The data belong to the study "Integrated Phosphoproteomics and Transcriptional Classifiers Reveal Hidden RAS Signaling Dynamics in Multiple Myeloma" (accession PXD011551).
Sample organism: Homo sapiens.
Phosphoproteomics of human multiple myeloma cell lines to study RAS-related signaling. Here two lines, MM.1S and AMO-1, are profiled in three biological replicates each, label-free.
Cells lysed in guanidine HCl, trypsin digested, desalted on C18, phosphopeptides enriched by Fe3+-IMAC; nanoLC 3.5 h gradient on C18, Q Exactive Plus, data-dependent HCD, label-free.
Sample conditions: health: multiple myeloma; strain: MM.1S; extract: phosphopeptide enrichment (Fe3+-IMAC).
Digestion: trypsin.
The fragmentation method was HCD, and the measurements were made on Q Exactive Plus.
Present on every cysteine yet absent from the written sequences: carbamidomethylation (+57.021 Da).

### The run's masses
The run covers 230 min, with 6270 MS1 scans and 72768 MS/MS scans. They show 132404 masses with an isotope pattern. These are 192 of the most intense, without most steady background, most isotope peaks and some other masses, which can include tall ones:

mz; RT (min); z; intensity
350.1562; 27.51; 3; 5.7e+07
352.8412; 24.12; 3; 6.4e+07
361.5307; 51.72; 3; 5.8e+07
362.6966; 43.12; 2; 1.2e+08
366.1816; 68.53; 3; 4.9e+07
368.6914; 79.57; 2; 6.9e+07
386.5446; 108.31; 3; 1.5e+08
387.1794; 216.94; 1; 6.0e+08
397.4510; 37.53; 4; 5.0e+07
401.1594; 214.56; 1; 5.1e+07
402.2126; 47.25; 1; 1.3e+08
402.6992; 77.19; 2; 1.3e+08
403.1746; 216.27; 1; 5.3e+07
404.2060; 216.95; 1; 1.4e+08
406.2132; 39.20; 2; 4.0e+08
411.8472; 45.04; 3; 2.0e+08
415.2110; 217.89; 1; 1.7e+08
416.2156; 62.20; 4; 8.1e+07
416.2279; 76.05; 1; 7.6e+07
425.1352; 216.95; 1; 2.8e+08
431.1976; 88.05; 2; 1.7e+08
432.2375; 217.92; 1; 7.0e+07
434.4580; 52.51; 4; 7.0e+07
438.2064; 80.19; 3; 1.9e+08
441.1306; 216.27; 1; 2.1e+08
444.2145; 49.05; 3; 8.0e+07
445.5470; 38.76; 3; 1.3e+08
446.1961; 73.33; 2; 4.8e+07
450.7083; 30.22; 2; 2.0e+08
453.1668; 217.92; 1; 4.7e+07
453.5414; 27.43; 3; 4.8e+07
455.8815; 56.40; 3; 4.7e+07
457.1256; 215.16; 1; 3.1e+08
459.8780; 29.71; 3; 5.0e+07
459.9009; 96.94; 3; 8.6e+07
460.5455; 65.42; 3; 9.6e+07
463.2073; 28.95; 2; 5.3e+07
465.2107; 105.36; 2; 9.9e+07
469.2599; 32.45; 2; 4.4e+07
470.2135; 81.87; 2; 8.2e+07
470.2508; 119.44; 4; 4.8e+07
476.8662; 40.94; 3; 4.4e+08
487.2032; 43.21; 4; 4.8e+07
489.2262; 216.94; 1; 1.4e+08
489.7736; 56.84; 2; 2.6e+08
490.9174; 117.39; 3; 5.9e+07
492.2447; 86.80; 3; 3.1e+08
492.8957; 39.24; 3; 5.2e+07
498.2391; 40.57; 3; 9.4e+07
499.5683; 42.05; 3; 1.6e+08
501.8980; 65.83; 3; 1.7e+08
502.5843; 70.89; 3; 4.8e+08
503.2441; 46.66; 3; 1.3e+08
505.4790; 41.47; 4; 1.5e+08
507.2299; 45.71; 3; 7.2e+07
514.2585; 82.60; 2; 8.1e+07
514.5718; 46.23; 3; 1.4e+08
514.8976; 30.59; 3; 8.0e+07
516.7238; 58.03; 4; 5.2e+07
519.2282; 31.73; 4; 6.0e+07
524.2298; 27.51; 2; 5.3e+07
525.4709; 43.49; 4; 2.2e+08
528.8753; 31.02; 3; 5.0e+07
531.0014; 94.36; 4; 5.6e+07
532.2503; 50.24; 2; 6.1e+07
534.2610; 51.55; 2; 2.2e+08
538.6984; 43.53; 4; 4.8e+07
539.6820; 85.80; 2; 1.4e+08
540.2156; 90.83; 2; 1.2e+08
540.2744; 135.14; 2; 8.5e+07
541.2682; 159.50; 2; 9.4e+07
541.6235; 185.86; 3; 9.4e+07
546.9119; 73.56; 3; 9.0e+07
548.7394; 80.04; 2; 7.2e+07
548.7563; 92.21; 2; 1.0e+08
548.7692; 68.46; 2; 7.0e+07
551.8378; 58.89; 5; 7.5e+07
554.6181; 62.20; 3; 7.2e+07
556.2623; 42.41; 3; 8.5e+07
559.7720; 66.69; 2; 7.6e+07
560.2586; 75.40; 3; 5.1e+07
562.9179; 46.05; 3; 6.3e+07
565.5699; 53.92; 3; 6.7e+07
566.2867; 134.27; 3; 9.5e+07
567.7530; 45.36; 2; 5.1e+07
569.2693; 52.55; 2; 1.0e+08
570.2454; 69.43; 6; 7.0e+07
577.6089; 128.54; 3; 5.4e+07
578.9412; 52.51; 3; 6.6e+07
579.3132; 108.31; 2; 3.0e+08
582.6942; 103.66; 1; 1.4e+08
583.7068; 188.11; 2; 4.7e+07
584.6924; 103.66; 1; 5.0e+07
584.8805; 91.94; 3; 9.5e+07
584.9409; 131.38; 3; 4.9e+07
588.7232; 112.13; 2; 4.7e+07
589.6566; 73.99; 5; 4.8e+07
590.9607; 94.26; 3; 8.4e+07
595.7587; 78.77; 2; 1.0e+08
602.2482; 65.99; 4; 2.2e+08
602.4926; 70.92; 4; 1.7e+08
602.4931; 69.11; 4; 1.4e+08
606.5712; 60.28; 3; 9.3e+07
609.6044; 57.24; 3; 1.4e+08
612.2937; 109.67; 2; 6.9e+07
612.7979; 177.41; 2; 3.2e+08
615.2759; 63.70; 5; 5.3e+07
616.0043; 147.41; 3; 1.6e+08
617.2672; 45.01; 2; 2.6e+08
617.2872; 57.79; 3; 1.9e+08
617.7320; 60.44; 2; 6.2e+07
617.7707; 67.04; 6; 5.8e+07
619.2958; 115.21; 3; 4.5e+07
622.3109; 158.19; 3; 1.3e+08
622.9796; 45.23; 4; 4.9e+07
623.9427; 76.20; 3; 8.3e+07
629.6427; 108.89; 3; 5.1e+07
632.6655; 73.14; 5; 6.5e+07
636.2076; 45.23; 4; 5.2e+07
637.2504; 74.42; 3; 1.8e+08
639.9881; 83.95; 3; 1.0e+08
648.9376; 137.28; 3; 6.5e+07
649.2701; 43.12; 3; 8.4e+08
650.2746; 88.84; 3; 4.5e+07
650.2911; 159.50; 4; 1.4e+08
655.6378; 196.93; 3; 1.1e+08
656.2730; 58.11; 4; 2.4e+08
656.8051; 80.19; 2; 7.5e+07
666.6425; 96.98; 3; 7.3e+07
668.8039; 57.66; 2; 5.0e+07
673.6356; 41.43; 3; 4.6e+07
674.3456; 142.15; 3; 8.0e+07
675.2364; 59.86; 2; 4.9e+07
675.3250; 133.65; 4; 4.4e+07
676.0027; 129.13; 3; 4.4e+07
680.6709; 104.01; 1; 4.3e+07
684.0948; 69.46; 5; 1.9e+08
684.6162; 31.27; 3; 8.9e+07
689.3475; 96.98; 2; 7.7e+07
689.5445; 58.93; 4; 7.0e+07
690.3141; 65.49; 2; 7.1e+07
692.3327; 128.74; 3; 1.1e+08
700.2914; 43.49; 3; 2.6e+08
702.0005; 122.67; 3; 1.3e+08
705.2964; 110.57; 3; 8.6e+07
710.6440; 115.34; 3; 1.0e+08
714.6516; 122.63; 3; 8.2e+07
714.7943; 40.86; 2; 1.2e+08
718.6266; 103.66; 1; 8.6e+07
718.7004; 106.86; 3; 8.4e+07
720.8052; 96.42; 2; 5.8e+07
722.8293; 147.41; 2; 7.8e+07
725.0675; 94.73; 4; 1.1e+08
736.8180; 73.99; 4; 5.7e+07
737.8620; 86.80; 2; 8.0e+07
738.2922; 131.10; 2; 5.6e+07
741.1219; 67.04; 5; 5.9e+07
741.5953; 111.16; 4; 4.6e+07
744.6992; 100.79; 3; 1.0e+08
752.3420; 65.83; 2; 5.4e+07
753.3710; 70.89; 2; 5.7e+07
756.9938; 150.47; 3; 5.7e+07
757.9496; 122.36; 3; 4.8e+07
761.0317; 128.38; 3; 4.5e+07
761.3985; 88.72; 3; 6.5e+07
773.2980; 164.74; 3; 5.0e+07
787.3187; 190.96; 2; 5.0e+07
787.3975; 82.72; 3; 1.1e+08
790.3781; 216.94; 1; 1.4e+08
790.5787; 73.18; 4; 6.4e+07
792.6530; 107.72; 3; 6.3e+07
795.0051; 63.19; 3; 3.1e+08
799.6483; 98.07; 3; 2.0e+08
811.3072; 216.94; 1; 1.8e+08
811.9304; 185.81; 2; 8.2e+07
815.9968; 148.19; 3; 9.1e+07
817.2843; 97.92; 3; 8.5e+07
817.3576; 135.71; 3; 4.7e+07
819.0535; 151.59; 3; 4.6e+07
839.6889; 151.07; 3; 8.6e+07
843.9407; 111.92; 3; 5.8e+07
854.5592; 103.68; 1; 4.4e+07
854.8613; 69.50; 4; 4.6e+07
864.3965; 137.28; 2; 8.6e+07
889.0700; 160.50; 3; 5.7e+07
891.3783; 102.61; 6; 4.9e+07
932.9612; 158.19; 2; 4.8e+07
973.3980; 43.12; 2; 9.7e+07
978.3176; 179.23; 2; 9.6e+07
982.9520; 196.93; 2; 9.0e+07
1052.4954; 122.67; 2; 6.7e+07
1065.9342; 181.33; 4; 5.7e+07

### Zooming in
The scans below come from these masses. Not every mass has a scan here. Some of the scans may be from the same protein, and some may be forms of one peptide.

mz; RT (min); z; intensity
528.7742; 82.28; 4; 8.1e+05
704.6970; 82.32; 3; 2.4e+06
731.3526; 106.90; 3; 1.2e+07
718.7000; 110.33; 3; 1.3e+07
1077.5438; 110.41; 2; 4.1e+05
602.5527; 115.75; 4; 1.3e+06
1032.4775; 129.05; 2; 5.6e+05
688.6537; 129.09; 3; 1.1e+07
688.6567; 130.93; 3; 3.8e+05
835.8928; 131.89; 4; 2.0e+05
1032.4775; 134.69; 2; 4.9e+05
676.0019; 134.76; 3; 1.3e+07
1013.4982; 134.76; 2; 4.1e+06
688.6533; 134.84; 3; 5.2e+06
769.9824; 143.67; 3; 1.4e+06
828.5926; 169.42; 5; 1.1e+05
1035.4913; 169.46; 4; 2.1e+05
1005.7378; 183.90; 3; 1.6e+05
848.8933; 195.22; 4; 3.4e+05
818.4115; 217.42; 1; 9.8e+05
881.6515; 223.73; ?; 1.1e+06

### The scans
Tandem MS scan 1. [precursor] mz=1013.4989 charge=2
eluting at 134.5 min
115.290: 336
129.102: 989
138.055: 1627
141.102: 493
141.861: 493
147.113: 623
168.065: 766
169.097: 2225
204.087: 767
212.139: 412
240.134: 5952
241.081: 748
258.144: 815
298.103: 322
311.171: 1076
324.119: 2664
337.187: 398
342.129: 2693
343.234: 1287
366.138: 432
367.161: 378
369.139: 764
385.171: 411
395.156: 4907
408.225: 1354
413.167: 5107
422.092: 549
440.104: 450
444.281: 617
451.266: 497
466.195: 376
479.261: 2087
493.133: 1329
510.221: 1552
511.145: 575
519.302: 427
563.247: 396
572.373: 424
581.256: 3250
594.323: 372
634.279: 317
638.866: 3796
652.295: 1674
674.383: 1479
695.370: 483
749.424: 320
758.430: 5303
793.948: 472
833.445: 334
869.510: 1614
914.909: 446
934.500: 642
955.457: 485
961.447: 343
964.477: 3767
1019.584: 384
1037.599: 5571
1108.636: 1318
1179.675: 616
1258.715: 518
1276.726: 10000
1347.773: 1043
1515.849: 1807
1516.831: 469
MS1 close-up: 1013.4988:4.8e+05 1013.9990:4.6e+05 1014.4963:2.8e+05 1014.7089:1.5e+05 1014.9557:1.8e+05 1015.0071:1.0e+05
First choice: [Acetyl]-S[Phospho]ETAPAAPAAPAPAEKTPVK, 0.95
Protein: Histone H1.4 (H1-4, P10412)
Identified fragments:
m/z 147.113: y1
m/z 343.234: y3
m/z 444.281: y4
m/z 572.373: y5
m/z 869.510: y8
m/z 1037.599: y10
m/z 519.302: y10++
m/z 1108.636: y11
m/z 1179.675: y12
m/z 1276.726: y13
m/z 638.866: y13++
m/z 1347.773: y14
m/z 674.383: y14++
m/z 1515.849: y16
m/z 758.430: y16++
m/z 793.948: y17++
m/z 440.104: b3
m/z 511.145: b4
m/z 129.102: y1-H2O
m/z 1019.584: y10-H2O
m/z 1258.715: y13-H2O
m/z 749.424: y16-H2O++
m/z 241.081: b2-H3PO4
m/z 342.129: b3-H3PO4
m/z 422.092: b3-H2O
m/z 413.167: b4-H3PO4
m/z 493.133: b4-H2O
m/z 510.221: b5-H3PO4
m/z 581.256: b6-H3PO4
m/z 652.295: b7-H3PO4
m/z 141.102: AP-CO internal
m/z 169.097: AP internal
m/z 240.134: APA internal
m/z 258.144: EK internal
m/z 311.171: APAA internal
m/z 337.187: PAAP internal
m/z 408.225: PAAPA internal
m/z 479.261: PAAPAA internal
m/z 594.323: PAPAEK internal

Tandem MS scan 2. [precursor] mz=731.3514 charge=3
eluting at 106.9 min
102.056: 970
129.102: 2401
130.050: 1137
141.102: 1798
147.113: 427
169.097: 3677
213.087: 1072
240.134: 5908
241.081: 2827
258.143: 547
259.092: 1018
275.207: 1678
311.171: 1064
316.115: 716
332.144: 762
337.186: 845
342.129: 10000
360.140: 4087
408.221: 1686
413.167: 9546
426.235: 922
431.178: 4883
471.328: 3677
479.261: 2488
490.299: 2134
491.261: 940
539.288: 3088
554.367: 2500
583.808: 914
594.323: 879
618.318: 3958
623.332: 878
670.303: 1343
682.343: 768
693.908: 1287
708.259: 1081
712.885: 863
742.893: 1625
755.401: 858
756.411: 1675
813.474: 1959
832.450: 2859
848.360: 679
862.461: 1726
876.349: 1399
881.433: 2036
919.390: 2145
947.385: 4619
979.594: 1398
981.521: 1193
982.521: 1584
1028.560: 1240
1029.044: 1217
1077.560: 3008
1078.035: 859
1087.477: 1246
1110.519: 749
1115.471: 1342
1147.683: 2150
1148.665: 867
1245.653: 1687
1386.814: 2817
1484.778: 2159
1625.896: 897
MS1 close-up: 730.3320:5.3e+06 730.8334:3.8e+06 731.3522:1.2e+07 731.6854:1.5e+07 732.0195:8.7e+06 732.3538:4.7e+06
First choice: S[Phospho]ETAPAAPAAPAPAEKT[Phospho]PVKK, 0.80; alternatively SET[Phospho]APAAPAAPAPAEKT[Phospho]PVKK, 0.10
The site of the modification is ambiguous.
Protein: Histone H1.4 (H1-4, P10412)
Identified fragments for the first candidate:
m/z 147.113: y1
m/z 275.207: y2
m/z 471.328: y4
m/z 1077.560: y9
m/z 539.288: y9++
m/z 1245.653: y11
m/z 623.332: y11++
m/z 1484.778: y14
m/z 742.893: y14++
m/z 862.461: y17++
m/z 708.259: b7
m/z 876.349: b9
m/z 947.385: b10
m/z 1115.471: b12
m/z 129.102: y1-H2O
m/z 554.367: y5-H3PO4
m/z 979.594: y9-H3PO4
m/z 490.299: y9-H3PO4++
m/z 1147.683: y11-H3PO4
m/z 1386.814: y14-H3PO4
m/z 693.908: y14-H3PO4++
m/z 813.474: y17-H3PO4++
m/z 919.390: a10
m/z 1087.477: a12
m/z 240.134: APA internal
m/z 311.171: APAA internal
m/z 337.186: PAAP internal
m/z 408.221: PAAPA internal
m/z 426.235: PAEK internal
m/z 479.261: PAAPAA internal
m/z 594.323: PAPAEK internal
m/z 102.056: imm(E)

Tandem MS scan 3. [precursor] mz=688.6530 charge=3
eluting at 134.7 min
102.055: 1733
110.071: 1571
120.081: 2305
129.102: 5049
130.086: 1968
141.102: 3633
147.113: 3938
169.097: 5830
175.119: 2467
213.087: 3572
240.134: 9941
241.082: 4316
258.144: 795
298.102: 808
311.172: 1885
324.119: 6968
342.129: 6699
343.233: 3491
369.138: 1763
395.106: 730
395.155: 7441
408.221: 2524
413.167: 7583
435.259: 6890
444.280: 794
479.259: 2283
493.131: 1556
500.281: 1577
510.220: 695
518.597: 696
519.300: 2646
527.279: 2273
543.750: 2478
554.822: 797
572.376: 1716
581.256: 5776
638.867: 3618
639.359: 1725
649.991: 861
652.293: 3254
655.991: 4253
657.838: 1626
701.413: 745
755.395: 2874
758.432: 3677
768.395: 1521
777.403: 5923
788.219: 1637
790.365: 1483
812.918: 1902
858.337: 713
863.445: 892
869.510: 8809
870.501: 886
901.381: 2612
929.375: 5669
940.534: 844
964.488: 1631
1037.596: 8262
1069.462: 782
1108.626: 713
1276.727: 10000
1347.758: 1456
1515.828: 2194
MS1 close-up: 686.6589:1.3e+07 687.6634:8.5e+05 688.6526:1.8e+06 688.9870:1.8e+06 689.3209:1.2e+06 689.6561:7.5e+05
Relative to scan 1, the neutral mass is about 37.95 Da heavier. The peaks in common include scan 1's y10, y10++, y11, y13, y13++, y14, y16 and y16++.
First choice: S[Phospho]ET[Phospho]APAAPAAPAPAEKTPVK, 0.99
Protein: Histone H1.4 (H1-4, P10412)
Identified fragments:
m/z 147.113: y1
m/z 343.233: y3
m/z 444.280: y4
m/z 572.376: y5
m/z 701.413: y6
m/z 869.510: y8
m/z 435.259: y8++
m/z 940.534: y9
m/z 1037.596: y10
m/z 519.300: y10++
m/z 1108.626: y11
m/z 554.822: y11++
m/z 1276.727: y13
m/z 638.867: y13++
m/z 1347.758: y14
m/z 1515.828: y16
m/z 758.432: y16++
m/z 788.219: b7
m/z 129.102: y1-H2O
m/z 130.086: y1-NH3
m/z 858.337: b9-H3PO4
m/z 929.375: b10-H3PO4
m/z 901.381: b18-NH3++
m/z 655.991: precursor-H3PO4+++
m/z 240.134: APA internal
m/z 311.172: APAA internal
m/z 408.221: PAAPA internal
m/z 479.259: PAAPAA internal
m/z 527.279: PAEKT internal
m/z 102.055: imm(E)

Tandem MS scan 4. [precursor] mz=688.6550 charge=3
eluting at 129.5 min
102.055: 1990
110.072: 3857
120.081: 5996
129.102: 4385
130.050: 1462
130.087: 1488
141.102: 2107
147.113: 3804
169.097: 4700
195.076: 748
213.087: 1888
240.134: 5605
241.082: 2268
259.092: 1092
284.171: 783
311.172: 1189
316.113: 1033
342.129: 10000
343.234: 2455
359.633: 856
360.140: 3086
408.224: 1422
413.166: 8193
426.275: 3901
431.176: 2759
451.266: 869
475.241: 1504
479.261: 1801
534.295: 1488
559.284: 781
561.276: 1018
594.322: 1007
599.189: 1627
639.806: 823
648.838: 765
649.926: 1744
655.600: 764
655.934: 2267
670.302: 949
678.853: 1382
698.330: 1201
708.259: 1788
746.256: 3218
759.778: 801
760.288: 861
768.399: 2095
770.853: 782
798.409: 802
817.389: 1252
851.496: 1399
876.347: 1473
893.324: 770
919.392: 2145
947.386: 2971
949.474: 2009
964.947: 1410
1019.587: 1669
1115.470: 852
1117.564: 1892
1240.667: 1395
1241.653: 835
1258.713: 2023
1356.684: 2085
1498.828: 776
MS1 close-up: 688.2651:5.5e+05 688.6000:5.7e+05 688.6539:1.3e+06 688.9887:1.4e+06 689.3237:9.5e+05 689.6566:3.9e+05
First choice: S[Phospho]ETAPAAPAAPAPAEKT[Phospho]PVK, 0.70; alternatively SET[Phospho]APAAPAAPAPAEKT[Phospho]PVK, 0.20
The site of the modification is ambiguous.
Protein: Histone H1.4 (H1-4, P10412)
Identified fragments for the first candidate:
m/z 147.113: y1
m/z 343.234: y3
m/z 949.474: y8
m/z 475.241: y8++
m/z 1117.564: y10
m/z 559.284: y10++
m/z 1356.684: y13
m/z 678.853: y13++
m/z 798.409: y16++
m/z 708.259: b7
m/z 876.347: b9
m/z 947.386: b10
m/z 1115.470: b12
m/z 770.853: b16++
m/z 129.102: y1-H2O
m/z 130.087: y1-NH3
m/z 426.275: y4-H3PO4
m/z 851.496: y8-H3PO4
m/z 1019.587: y10-H3PO4
m/z 1258.713: y13-H3PO4
m/z 919.392: a10
m/z 240.134: APA internal
m/z 311.172: APAA internal
m/z 408.224: PAAPA internal
m/z 479.261: PAAPAA internal
m/z 594.322: PAPAEK internal
m/z 102.055: imm(E)

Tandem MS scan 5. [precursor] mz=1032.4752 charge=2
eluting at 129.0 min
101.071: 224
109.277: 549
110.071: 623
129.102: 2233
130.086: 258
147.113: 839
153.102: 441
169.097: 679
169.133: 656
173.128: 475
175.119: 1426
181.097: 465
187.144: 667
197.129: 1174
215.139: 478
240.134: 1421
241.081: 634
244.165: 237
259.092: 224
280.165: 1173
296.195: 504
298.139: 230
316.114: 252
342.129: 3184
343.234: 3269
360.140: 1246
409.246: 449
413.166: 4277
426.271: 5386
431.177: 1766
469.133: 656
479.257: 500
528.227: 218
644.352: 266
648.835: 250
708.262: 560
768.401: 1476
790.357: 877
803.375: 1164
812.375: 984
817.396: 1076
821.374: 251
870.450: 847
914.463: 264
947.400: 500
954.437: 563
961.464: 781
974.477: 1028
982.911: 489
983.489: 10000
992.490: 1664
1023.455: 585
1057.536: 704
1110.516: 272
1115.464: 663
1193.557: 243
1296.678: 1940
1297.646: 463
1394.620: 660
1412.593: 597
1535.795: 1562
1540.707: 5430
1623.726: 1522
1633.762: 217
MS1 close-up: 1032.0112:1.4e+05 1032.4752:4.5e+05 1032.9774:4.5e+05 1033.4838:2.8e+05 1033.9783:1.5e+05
First choice: S[Phospho]ETAPAAPAAPAPAEKT[Phospho]PVK, 0.90
Protein: Histone H1.4 (H1-4, P10412)
Identified fragments:
m/z 147.113: y1
m/z 343.234: y3
m/z 469.133: b4
m/z 708.262: b7
m/z 947.400: b10
m/z 1115.464: b12
m/z 1412.593: b15
m/z 1540.707: b16
m/z 129.102: y1-H2O
m/z 130.086: y1-NH3
m/z 426.271: y4-H3PO4
m/z 1623.726: b17-H3PO4
m/z 812.375: b17-H3PO4++
m/z 983.489: precursor-H3PO4++
m/z 169.097: AP internal
m/z 169.133: PV-CO internal
m/z 197.129: PV internal
m/z 240.134: APA internal
m/z 298.139: PAE internal

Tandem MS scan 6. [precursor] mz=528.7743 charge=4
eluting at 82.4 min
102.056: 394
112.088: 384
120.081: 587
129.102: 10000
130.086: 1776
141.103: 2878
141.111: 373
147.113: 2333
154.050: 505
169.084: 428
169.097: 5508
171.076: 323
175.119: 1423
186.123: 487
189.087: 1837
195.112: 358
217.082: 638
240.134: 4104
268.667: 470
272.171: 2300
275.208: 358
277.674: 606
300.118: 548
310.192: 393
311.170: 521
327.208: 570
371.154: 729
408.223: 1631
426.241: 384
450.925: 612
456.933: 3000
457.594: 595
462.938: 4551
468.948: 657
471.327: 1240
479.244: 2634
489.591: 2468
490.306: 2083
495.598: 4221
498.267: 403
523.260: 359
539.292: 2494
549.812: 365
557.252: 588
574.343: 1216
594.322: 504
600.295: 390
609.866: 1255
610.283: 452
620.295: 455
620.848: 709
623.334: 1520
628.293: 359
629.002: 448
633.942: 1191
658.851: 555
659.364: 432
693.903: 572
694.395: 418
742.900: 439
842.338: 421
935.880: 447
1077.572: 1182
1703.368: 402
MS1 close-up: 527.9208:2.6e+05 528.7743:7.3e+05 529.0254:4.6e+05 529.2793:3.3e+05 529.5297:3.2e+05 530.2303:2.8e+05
First choice: SETAPAAPAAPAPAEKT[Phospho]PVKK, 0.90
Protein: Histone H1.4 (H1-4, P10412)
Identified fragments:
m/z 147.113: y1
m/z 275.208: y2
m/z 471.327: y4
m/z 1077.572: y9
m/z 539.292: y9++
m/z 623.334: y11++
m/z 658.851: y12++
m/z 742.900: y14++
m/z 495.598: y14+++
m/z 217.082: b2
m/z 557.252: b6
m/z 628.293: b7
m/z 129.102: y1-H2O
m/z 130.086: y1-NH3
m/z 490.306: y9-H3PO4++
m/z 574.343: y11-H3PO4++
m/z 609.866: y12-H3PO4++
m/z 693.903: y14-H3PO4++
m/z 300.118: b3-H2O
m/z 371.154: b4-H2O
m/z 610.283: b7-H2O
m/z 189.087: a2
m/z 600.295: a7
m/z 240.134: APA internal
m/z 311.170: APAA internal
m/z 408.223: PAAPA internal
m/z 594.322: PAPAEK internal
m/z 102.056: imm(E)

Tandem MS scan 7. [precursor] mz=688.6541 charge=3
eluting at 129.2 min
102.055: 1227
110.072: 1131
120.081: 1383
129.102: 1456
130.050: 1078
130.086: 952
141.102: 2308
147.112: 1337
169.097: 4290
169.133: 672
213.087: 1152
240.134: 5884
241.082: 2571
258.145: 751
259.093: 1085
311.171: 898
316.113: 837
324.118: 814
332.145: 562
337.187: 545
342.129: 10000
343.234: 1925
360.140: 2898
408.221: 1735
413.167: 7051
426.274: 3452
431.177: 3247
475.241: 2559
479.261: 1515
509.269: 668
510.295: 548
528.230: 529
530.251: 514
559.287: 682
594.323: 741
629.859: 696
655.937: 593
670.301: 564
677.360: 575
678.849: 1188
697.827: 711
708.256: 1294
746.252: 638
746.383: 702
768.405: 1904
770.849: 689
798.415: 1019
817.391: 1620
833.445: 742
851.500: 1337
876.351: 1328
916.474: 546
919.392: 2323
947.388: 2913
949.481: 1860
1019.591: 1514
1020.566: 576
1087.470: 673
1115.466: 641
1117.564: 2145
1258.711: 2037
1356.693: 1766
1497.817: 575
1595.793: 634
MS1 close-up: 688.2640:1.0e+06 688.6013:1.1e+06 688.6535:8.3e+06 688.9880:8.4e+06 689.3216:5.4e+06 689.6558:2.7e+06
Same neutral mass as scan 5, at another charge and at about the same time. Shared peaks include that scan's b7, b10, b12, y1 and y3.
First choice: S[Phospho]ETAPAAPAAPAPAEKT[Phospho]PVK, 0.65; alternatively SET[Phospho]APAAPAAPAPAEKT[Phospho]PVK, 0.25
The site of the modification is ambiguous.
Protein: Histone H1.4 (H1-4, P10412)
Identified fragments for the first candidate:
m/z 147.112: y1
m/z 343.234: y3
m/z 949.481: y8
m/z 475.241: y8++
m/z 1117.564: y10
m/z 559.287: y10++
m/z 1356.693: y13
m/z 678.849: y13++
m/z 798.415: y16++
m/z 708.256: b7
m/z 876.351: b9
m/z 947.388: b10
m/z 1115.466: b12
m/z 770.849: b16++
m/z 129.102: y1-H2O
m/z 130.086: y1-NH3
m/z 426.274: y4-H3PO4
m/z 851.500: y8-H3PO4
m/z 1019.591: y10-H3PO4
m/z 510.295: y10-H3PO4++
m/z 1258.711: y13-H3PO4
m/z 629.859: y13-H3PO4++
m/z 919.392: a10
m/z 240.134: APA internal
m/z 311.171: APAA internal
m/z 337.187: PAAP internal
m/z 408.221: PAAPA internal
m/z 479.261: PAAPAA internal
m/z 594.323: PAPAEK internal
m/z 102.055: imm(E)

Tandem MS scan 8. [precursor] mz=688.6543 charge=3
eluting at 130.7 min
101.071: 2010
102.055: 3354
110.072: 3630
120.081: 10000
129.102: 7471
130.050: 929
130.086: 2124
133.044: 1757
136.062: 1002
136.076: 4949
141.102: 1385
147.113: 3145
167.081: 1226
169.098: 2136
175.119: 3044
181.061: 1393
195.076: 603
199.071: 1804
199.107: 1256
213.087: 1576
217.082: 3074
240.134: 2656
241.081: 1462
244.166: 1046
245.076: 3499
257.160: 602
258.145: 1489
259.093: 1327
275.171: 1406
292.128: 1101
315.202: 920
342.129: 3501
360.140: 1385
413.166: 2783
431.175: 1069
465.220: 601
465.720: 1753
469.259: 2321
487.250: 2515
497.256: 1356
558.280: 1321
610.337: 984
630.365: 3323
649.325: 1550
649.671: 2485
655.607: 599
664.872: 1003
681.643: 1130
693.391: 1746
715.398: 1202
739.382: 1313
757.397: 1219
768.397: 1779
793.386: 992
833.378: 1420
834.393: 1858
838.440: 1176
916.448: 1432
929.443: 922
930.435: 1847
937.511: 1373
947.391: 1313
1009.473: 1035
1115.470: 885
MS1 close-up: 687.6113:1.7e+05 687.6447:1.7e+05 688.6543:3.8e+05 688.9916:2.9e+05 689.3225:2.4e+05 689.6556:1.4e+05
First choice: DEY[Phospho]QTSPPKVVEIGHQR at M+1, 0.75; alternatively none of these, 0.25
Protein: Microtubule-actin cross-linking factor 1, isoforms 1/2/3/4/5 (MACF1, Q9UPN3), if the peptide is right
Identified fragments:
m/z 175.119: y1
m/z 497.256: y4
m/z 610.337: y5
m/z 739.382: y6
m/z 838.440: y7
m/z 937.511: y8
m/z 469.259: y8++
m/z 630.365: y11++
m/z 245.076: b2
m/z 664.872: y12-H2O++
m/z 715.398: y13-H2O++
m/z 217.082: a2
m/z 101.071: imm(Q)
m/z 102.055: imm(E)
m/z 110.072: imm(H)
m/z 136.076: imm(Y)

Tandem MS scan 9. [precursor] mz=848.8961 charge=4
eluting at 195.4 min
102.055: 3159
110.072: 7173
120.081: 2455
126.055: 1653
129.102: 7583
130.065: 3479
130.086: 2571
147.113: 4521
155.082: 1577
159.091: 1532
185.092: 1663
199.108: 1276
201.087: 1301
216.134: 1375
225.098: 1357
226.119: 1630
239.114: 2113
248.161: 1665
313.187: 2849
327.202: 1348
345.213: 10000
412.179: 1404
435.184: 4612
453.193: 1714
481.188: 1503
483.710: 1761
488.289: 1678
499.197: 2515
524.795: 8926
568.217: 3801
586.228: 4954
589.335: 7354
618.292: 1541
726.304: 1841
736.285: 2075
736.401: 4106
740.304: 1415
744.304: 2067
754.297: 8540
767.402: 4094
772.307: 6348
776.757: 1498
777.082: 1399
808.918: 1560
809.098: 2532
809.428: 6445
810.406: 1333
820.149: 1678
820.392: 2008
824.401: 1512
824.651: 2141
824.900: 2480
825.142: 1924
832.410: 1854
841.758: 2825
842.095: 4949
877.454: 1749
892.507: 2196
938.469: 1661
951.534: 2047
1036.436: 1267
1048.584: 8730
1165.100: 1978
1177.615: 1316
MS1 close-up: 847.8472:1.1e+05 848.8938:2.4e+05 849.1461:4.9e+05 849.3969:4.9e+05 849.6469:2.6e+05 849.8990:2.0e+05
First choice: EMTHSWPPPLT[Phospho]AIHT[Phospho]PSTAEPSKFPFPTK, 0.95
Protein: AF4/FMR2 family member 1 (AFF1, P51825)
Identified fragments:
m/z 147.113: y1
m/z 248.161: y2
m/z 345.213: y3
m/z 589.335: y5
m/z 736.401: y6
m/z 951.534: y8
m/z 1048.584: y9
m/z 524.795: y9++
m/z 1177.615: y10
m/z 767.402: y14++
m/z 499.197: b4
m/z 586.228: b5
m/z 772.307: b6
m/z 435.184: b7++
m/z 483.710: b8++
m/z 129.102: y1-H2O
m/z 130.086: y1-NH3
m/z 327.202: y3-H2O
m/z 808.918: y15-H3PO4++
m/z 877.454: y16-H3PO4++
m/z 481.188: b4-H2O
m/z 568.217: b5-H2O
m/z 754.297: b6-H2O
m/z 102.055: a1
m/z 824.401: precursor-H3PO4++++
m/z 185.092: PS internal
m/z 199.108: PT internal
m/z 201.087: AE internal
m/z 216.134: SK internal
m/z 225.098: HS internal
m/z 239.114: TH internal
m/z 313.187: PSK internal
m/z 110.072: imm(H)
m/z 120.081: imm(F)
m/z 159.091: imm(W)
m/z 824.651: precursor-H3PO4++++ isotope
m/z 824.900: precursor-H3PO4++++ 2nd isotope

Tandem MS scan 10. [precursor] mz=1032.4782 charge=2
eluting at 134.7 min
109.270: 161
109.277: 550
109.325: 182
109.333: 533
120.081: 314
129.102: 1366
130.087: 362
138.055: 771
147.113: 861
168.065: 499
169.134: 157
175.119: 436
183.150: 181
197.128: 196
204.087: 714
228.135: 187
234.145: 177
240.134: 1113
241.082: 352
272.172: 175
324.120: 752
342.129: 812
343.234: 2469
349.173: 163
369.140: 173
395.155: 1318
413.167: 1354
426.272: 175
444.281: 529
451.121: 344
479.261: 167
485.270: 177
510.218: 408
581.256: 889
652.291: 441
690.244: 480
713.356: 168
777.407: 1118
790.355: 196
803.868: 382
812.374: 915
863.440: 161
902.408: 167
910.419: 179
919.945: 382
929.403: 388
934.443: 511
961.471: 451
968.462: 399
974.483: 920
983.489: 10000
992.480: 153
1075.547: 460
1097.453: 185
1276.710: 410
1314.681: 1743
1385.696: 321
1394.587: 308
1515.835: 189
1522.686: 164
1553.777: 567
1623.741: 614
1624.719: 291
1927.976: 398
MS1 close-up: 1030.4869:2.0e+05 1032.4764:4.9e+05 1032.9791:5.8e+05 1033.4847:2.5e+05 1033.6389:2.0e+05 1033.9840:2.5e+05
The same neutral mass as scan 3, at another charge and at about the same time. The peaks in common include that scan's y1, y3, y4, y13 and y16.
First choice: S[Phospho]ET[Phospho]APAAPAAPAPAEKTPVK, 0.90
Protein: Histone H1.4 (H1-4, P10412)
Identified fragments:
m/z 147.113: y1
m/z 343.234: y3
m/z 444.281: y4
m/z 1276.710: y13
m/z 1515.835: y16
m/z 129.102: y1-H2O
m/z 130.087: y1-NH3
m/z 426.272: y4-H2O
m/z 451.121: b4-H3PO4
m/z 690.244: b7-H3PO4
m/z 1097.453: b12-H3PO4
m/z 1394.587: b15-H3PO4
m/z 1522.686: b16-H3PO4
m/z 1623.741: b17-H3PO4
m/z 812.374: b17-H3PO4++
m/z 910.419: b19-H3PO4++
m/z 983.489: precursor-H3PO4++
m/z 169.134: PV-CO internal
m/z 197.128: PV internal
m/z 240.134: APA internal
m/z 479.261: PAAPAA internal

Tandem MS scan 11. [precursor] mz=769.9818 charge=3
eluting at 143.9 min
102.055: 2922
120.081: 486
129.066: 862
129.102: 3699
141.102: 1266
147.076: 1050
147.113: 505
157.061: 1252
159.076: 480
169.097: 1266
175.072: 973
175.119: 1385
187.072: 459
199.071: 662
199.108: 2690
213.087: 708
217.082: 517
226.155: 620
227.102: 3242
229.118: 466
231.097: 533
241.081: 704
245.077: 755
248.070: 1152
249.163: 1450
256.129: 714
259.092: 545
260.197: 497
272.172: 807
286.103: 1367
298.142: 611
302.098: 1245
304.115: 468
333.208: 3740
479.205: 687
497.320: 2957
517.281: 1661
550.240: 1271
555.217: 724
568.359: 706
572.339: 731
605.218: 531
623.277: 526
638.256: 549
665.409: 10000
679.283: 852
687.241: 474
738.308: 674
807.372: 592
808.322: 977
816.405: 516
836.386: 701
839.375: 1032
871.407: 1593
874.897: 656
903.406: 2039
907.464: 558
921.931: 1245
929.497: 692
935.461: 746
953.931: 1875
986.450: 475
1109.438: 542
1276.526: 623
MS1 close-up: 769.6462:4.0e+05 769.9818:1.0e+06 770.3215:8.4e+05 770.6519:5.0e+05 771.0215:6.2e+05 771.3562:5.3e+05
First choice: SSETGAFRVPS[Phospho]PGM[Oxidation]EEAGCSR, 0.99
Protein: BRCA1-A complex subunit RAP80 (UIMC1, Q96RL1)
Identified fragments:
m/z 175.119: y1
m/z 479.205: y4
m/z 550.240: y5
m/z 679.283: y6
m/z 808.322: y7
m/z 1109.438: y10
m/z 555.217: y10++
m/z 687.241: y12++
m/z 175.072: b2
m/z 304.115: b3
m/z 836.386: b8
m/z 935.461: b9
m/z 231.097: y4-H2O++
m/z 638.256: y12-H3PO4++
m/z 839.375: y15-H3PO4++
m/z 874.897: y16-H3PO4++
m/z 903.406: y17-H3PO4++
m/z 953.931: y18-H3PO4++
m/z 157.061: b2-H2O
m/z 286.103: b3-H2O
m/z 147.076: a2
m/z 907.464: a9
m/z 102.055: imm(E)
m/z 120.081: imm(F)

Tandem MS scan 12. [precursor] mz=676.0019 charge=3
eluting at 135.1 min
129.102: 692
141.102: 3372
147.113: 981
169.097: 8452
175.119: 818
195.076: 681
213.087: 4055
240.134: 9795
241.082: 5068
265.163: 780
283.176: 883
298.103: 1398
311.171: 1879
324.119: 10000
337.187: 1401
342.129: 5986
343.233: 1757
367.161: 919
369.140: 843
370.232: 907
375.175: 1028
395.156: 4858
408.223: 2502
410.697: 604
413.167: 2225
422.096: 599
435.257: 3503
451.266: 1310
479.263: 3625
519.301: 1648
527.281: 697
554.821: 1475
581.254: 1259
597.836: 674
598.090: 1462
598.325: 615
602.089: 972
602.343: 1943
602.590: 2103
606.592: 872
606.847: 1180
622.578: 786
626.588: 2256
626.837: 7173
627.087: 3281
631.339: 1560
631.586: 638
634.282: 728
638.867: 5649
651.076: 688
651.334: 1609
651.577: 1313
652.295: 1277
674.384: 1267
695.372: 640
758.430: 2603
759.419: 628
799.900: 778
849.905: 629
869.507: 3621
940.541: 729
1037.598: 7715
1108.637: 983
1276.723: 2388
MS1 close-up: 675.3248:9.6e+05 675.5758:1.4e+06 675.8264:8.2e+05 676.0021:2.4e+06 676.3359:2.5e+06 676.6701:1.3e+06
Same neutral mass as scan 1, in a different charge state. Shared peaks include that scan's y8, y10, y10++, y11, y13, y13++, y14++ and y16++.
First choice: [Acetyl]-S[Phospho]ETAPAAPAAPAPAEKTPVK, 0.95
Protein: Histone H1.4 (H1-4, P10412)
Identified fragments:
m/z 147.113: y1
m/z 343.233: y3
m/z 869.507: y8
m/z 435.257: y8++
m/z 940.541: y9
m/z 1037.598: y10
m/z 519.301: y10++
m/z 1108.637: y11
m/z 554.821: y11++
m/z 1276.723: y13
m/z 638.867: y13++
m/z 674.384: y14++
m/z 758.430: y16++
m/z 129.102: y1-H2O
m/z 241.082: b2-H3PO4
m/z 342.129: b3-H3PO4
m/z 422.096: b3-H2O
m/z 413.167: b4-H3PO4
m/z 581.254: b6-H3PO4
m/z 652.295: b7-H3PO4
m/z 240.134: APA internal
m/z 311.171: APAA internal
m/z 337.187: PAAP internal
m/z 408.223: PAAPA internal
m/z 479.263: PAAPAA internal
m/z 527.281: PAEKT internal

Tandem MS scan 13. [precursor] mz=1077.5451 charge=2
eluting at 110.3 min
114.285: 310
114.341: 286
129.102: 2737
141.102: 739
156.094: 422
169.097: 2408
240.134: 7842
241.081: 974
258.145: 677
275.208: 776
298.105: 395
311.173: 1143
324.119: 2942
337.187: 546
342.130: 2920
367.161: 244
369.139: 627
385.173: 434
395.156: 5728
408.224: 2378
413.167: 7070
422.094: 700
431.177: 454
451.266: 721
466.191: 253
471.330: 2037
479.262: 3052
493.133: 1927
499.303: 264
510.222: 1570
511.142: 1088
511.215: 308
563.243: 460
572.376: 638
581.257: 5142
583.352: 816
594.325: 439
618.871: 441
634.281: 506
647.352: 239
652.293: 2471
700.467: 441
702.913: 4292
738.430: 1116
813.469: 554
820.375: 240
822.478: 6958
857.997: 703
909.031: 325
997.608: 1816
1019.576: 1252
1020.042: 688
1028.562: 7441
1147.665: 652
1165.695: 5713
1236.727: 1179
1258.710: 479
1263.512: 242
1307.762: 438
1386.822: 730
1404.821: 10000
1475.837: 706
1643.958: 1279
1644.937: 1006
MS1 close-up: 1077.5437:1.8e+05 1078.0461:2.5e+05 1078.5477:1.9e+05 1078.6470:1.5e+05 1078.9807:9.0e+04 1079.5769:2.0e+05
Against scan 12, this peptide measures about 128.09 Da heavier. Shifted by that mass, divided by the ion's charge: that scan's y1 to 275.208 (y2 here), y3 to 471.330 (y4 here), y8 to 997.608 (y9 here), y10 to 1165.695 (y11 here), y10++ to 583.352 (y11++ here).
First choice: [Acetyl]-S[Phospho]ETAPAAPAAPAPAEKTPVKK, 0.98
Protein: Histone H1.4 (H1-4, P10412)
Identified fragments:
m/z 275.208: y2
m/z 471.330: y4
m/z 572.376: y5
m/z 700.467: y6
m/z 997.608: y9
m/z 1165.695: y11
m/z 583.352: y11++
m/z 1236.727: y12
m/z 618.871: y12++
m/z 1307.762: y13
m/z 1404.821: y14
m/z 702.913: y14++
m/z 1475.837: y15
m/z 738.430: y15++
m/z 1643.958: y17
m/z 822.478: y17++
m/z 857.997: y18++
m/z 511.142: b4
m/z 129.102: y1-H2O
m/z 1386.822: y14-H2O
m/z 813.469: y17-H2O++
m/z 241.081: b2-H3PO4
m/z 342.130: b3-H3PO4
m/z 422.094: b3-H2O
m/z 413.167: b4-H3PO4
m/z 493.133: b4-H2O
m/z 510.222: b5-H3PO4
m/z 581.257: b6-H3PO4
m/z 652.293: b7-H3PO4
m/z 820.375: b9-H3PO4
m/z 1028.562: precursor-H3PO4++
m/z 141.102: AP-CO internal
m/z 169.097: AP internal
m/z 240.134: APA internal
m/z 258.145: EK internal
m/z 311.173: APAA internal
m/z 337.187: PAAP internal
m/z 408.224: PAAPA internal
m/z 479.262: PAAPAA internal
m/z 594.325: PAPAEK internal

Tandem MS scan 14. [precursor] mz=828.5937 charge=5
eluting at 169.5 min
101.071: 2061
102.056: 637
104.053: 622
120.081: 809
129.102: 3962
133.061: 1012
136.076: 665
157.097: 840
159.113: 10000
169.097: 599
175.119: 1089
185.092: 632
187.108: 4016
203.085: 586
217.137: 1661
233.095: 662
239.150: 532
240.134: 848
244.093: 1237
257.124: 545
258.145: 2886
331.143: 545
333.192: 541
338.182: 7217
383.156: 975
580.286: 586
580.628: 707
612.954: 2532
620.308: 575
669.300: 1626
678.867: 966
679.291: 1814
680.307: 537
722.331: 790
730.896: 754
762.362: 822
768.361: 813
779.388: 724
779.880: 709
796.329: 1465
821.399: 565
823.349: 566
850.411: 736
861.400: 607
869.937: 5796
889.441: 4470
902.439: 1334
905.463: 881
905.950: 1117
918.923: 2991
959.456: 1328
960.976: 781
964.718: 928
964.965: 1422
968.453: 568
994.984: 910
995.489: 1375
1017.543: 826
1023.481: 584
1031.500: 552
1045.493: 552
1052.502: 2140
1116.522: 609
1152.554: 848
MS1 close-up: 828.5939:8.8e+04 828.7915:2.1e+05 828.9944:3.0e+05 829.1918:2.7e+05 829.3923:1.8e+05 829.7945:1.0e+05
First choice: SVAMQQKPTAYVRPMDGQDQAPSES[Phospho]PELKPLPEDYR, 0.85; alternatively none of these, 0.15
Protein: AF4/FMR2 family member 1 (AFF1, P51825)
Identified fragments:
m/z 175.119: y1
m/z 338.182: y2
m/z 679.291: y5
m/z 889.441: y7
m/z 1017.543: y8
m/z 678.867: y11++
m/z 762.362: y12++
m/z 918.923: y15++
m/z 612.954: y15+++
m/z 187.108: b2
m/z 258.145: b3
m/z 730.896: b13++
m/z 902.439: b16++
m/z 994.984: b18++
m/z 1052.502: b19++
m/z 1116.522: b20++
m/z 768.361: b21+++
m/z 821.399: y14-H3PO4++
m/z 861.400: y14-H2O++
m/z 869.937: y15-H3PO4++
m/z 905.463: y16-H3PO4++
m/z 169.097: b2-H2O
m/z 240.134: b3-H2O
m/z 159.113: a2
m/z 157.097: PS-CO internal
m/z 185.092: PS internal
m/z 203.085: AM internal
m/z 244.093: QD internal
m/z 257.124: QQ internal
m/z 331.143: AMQ internal
m/z 101.071: imm(Q)
m/z 102.056: imm(E)
m/z 104.053: imm(M)
m/z 136.076: imm(Y)
m/z 995.489: b18++ isotope

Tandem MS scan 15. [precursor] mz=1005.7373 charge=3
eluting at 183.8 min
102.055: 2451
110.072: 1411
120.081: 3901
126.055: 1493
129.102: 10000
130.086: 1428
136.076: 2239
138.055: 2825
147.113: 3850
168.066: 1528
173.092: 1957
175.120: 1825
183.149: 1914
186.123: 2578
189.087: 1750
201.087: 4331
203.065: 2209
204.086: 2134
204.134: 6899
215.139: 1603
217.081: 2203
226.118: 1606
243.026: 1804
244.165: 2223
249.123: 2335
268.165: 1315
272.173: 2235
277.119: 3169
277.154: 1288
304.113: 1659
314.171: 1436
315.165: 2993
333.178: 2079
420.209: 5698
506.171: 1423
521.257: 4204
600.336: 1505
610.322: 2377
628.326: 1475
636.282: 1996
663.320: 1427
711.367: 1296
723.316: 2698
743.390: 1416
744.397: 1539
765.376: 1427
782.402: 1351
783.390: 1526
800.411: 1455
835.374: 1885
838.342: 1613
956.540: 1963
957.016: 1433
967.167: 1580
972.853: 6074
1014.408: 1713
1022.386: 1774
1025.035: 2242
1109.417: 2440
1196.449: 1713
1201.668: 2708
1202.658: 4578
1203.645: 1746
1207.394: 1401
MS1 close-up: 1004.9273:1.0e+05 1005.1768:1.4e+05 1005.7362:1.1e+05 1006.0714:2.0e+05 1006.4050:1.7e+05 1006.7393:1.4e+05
First choice: EALSNLTALTSDSDTDSSSDS[Phospho]DSDTSEGK, 0.80; alternatively EALSNLTALTSDSDTDSSS[Phospho]DSDSDTSEGK, 0.15
The site of the modification is ambiguous.
Protein: Small ribosomal subunit protein mS39 (PTCD3, Q96EY7)
Identified fragments for the first candidate:
m/z 147.113: y1
m/z 204.134: y2
m/z 333.178: y3
m/z 420.209: y4
m/z 521.257: y5
m/z 636.282: y6
m/z 723.316: y7
m/z 838.342: y8
m/z 1207.394: y11
m/z 201.087: b2
m/z 314.171: b3
m/z 628.326: b6
m/z 800.411: b8
m/z 129.102: y1-H2O
m/z 130.086: y1-NH3
m/z 186.123: y2-H2O
m/z 315.165: y3-H2O
m/z 1022.386: y10-H3PO4
m/z 1109.417: y11-H3PO4
m/z 1196.449: y12-H3PO4
m/z 610.322: b6-H2O
m/z 711.367: b7-H2O
m/z 782.402: b8-H2O
m/z 783.390: b8-NH3
m/z 102.055: a1
m/z 173.092: a2
m/z 600.336: a6
m/z 304.113: TSD internal

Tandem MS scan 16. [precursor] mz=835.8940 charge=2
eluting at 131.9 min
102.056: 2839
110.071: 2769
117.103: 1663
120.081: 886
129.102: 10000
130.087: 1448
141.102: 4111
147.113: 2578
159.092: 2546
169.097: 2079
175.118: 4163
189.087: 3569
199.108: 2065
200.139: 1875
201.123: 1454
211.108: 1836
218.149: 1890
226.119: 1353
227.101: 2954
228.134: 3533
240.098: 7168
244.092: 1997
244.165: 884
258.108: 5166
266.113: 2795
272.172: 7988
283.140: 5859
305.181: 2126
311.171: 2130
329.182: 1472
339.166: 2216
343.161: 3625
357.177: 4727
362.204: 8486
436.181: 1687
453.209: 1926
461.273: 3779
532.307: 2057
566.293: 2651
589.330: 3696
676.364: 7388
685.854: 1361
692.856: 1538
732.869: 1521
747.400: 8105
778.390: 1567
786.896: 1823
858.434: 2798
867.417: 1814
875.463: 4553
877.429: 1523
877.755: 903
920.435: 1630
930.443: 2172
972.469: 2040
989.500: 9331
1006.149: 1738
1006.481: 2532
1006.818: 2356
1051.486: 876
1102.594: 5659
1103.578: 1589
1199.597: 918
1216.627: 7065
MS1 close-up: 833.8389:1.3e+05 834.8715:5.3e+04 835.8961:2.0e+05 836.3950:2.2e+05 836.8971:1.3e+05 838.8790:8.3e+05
First choice: STS[Phospho]VNLNQASGAVGSAK, 0.95
Protein: HEAT repeat-containing protein 5B (HEATR5B, Q9P2D3)
Identified fragments:
m/z 147.113: y1
m/z 218.149: y2
m/z 305.181: y3
m/z 362.204: y4
m/z 461.273: y5
m/z 532.307: y6
m/z 589.330: y7
m/z 676.364: y8
m/z 747.400: y9
m/z 875.463: y10
m/z 989.500: y11
m/z 1102.594: y12
m/z 1216.627: y13
m/z 189.087: b2
m/z 129.102: y1-H2O
m/z 130.087: y1-NH3
m/z 200.139: y2-H2O
m/z 201.123: y2-NH3
m/z 858.434: y10-NH3
m/z 972.469: y11-NH3
m/z 1199.597: y13-NH3
m/z 692.856: y15-H3PO4++
m/z 258.108: b3-H3PO4
m/z 357.177: b4-H3PO4
m/z 786.896: precursor-H3PO4++
m/z 228.134: NL internal

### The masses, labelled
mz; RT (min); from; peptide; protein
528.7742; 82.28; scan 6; SETAPAAPAAPAPAEKT[Phospho]PVKK; H1-4
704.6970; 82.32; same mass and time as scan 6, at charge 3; SETAPAAPAAPAPAEKT[Phospho]PVKK; H1-4
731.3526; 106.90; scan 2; S[Phospho]ETAPAAPAAPAPAEKT[Phospho]PVKK (site uncertain); H1-4
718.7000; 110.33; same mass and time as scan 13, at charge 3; [Acetyl]-S[Phospho]ETAPAAPAAPAPAEKTPVKK; H1-4
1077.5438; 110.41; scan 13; [Acetyl]-S[Phospho]ETAPAAPAAPAPAEKTPVKK; H1-4
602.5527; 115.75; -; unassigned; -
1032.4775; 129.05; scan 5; S[Phospho]ETAPAAPAAPAPAEKT[Phospho]PVK; H1-4
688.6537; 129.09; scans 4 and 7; S[Phospho]ETAPAAPAAPAPAEKT[Phospho]PVK (site uncertain); H1-4
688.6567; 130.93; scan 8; DEY[Phospho]QTSPPKVVEIGHQR at M+1 (uncertain); MACF1, if the peptide is right
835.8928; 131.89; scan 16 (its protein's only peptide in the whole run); STS[Phospho]VNLNQASGAVGSAK; HEATR5B (rests on one peptide)
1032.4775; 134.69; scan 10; S[Phospho]ET[Phospho]APAAPAAPAPAEKTPVK; H1-4
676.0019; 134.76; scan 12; [Acetyl]-S[Phospho]ETAPAAPAAPAPAEKTPVK; H1-4
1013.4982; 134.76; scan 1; [Acetyl]-S[Phospho]ETAPAAPAAPAPAEKTPVK; H1-4
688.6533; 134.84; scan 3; S[Phospho]ET[Phospho]APAAPAAPAPAEKTPVK; H1-4
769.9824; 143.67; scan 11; SSETGAFRVPS[Phospho]PGM[Oxidation]EEAGCSR; UIMC1
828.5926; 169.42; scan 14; SVAMQQKPTAYVRPMDGQDQAPSES[Phospho]PELKPLPEDYR; AFF1
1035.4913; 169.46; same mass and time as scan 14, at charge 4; SVAMQQKPTAYVRPMDGQDQAPSES[Phospho]PELKPLPEDYR; AFF1
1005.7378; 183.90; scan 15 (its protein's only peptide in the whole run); EALSNLTALTSDSDTDSSSDS[Phospho]DSDTSEGK (site uncertain); PTCD3 (rests on one peptide)
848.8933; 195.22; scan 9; EMTHSWPPPLT[Phospho]AIHT[Phospho]PSTAEPSKFPFPTK; AFF1
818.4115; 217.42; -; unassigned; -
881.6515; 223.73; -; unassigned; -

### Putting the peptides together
- Scans 1, 2, 3, 4, 5, 6, 7, 10, 12 and 13: 2 peptides of Histone H1.4 (H1-4, P10412). These scans cover residues 2-22 of its 219 residues.
- Scans 9 and 14: 2 peptides of AF4/FMR2 family member 1 (AFF1, P51825). These scans cover residues 283-318 and 362-390 of its 1210 residues.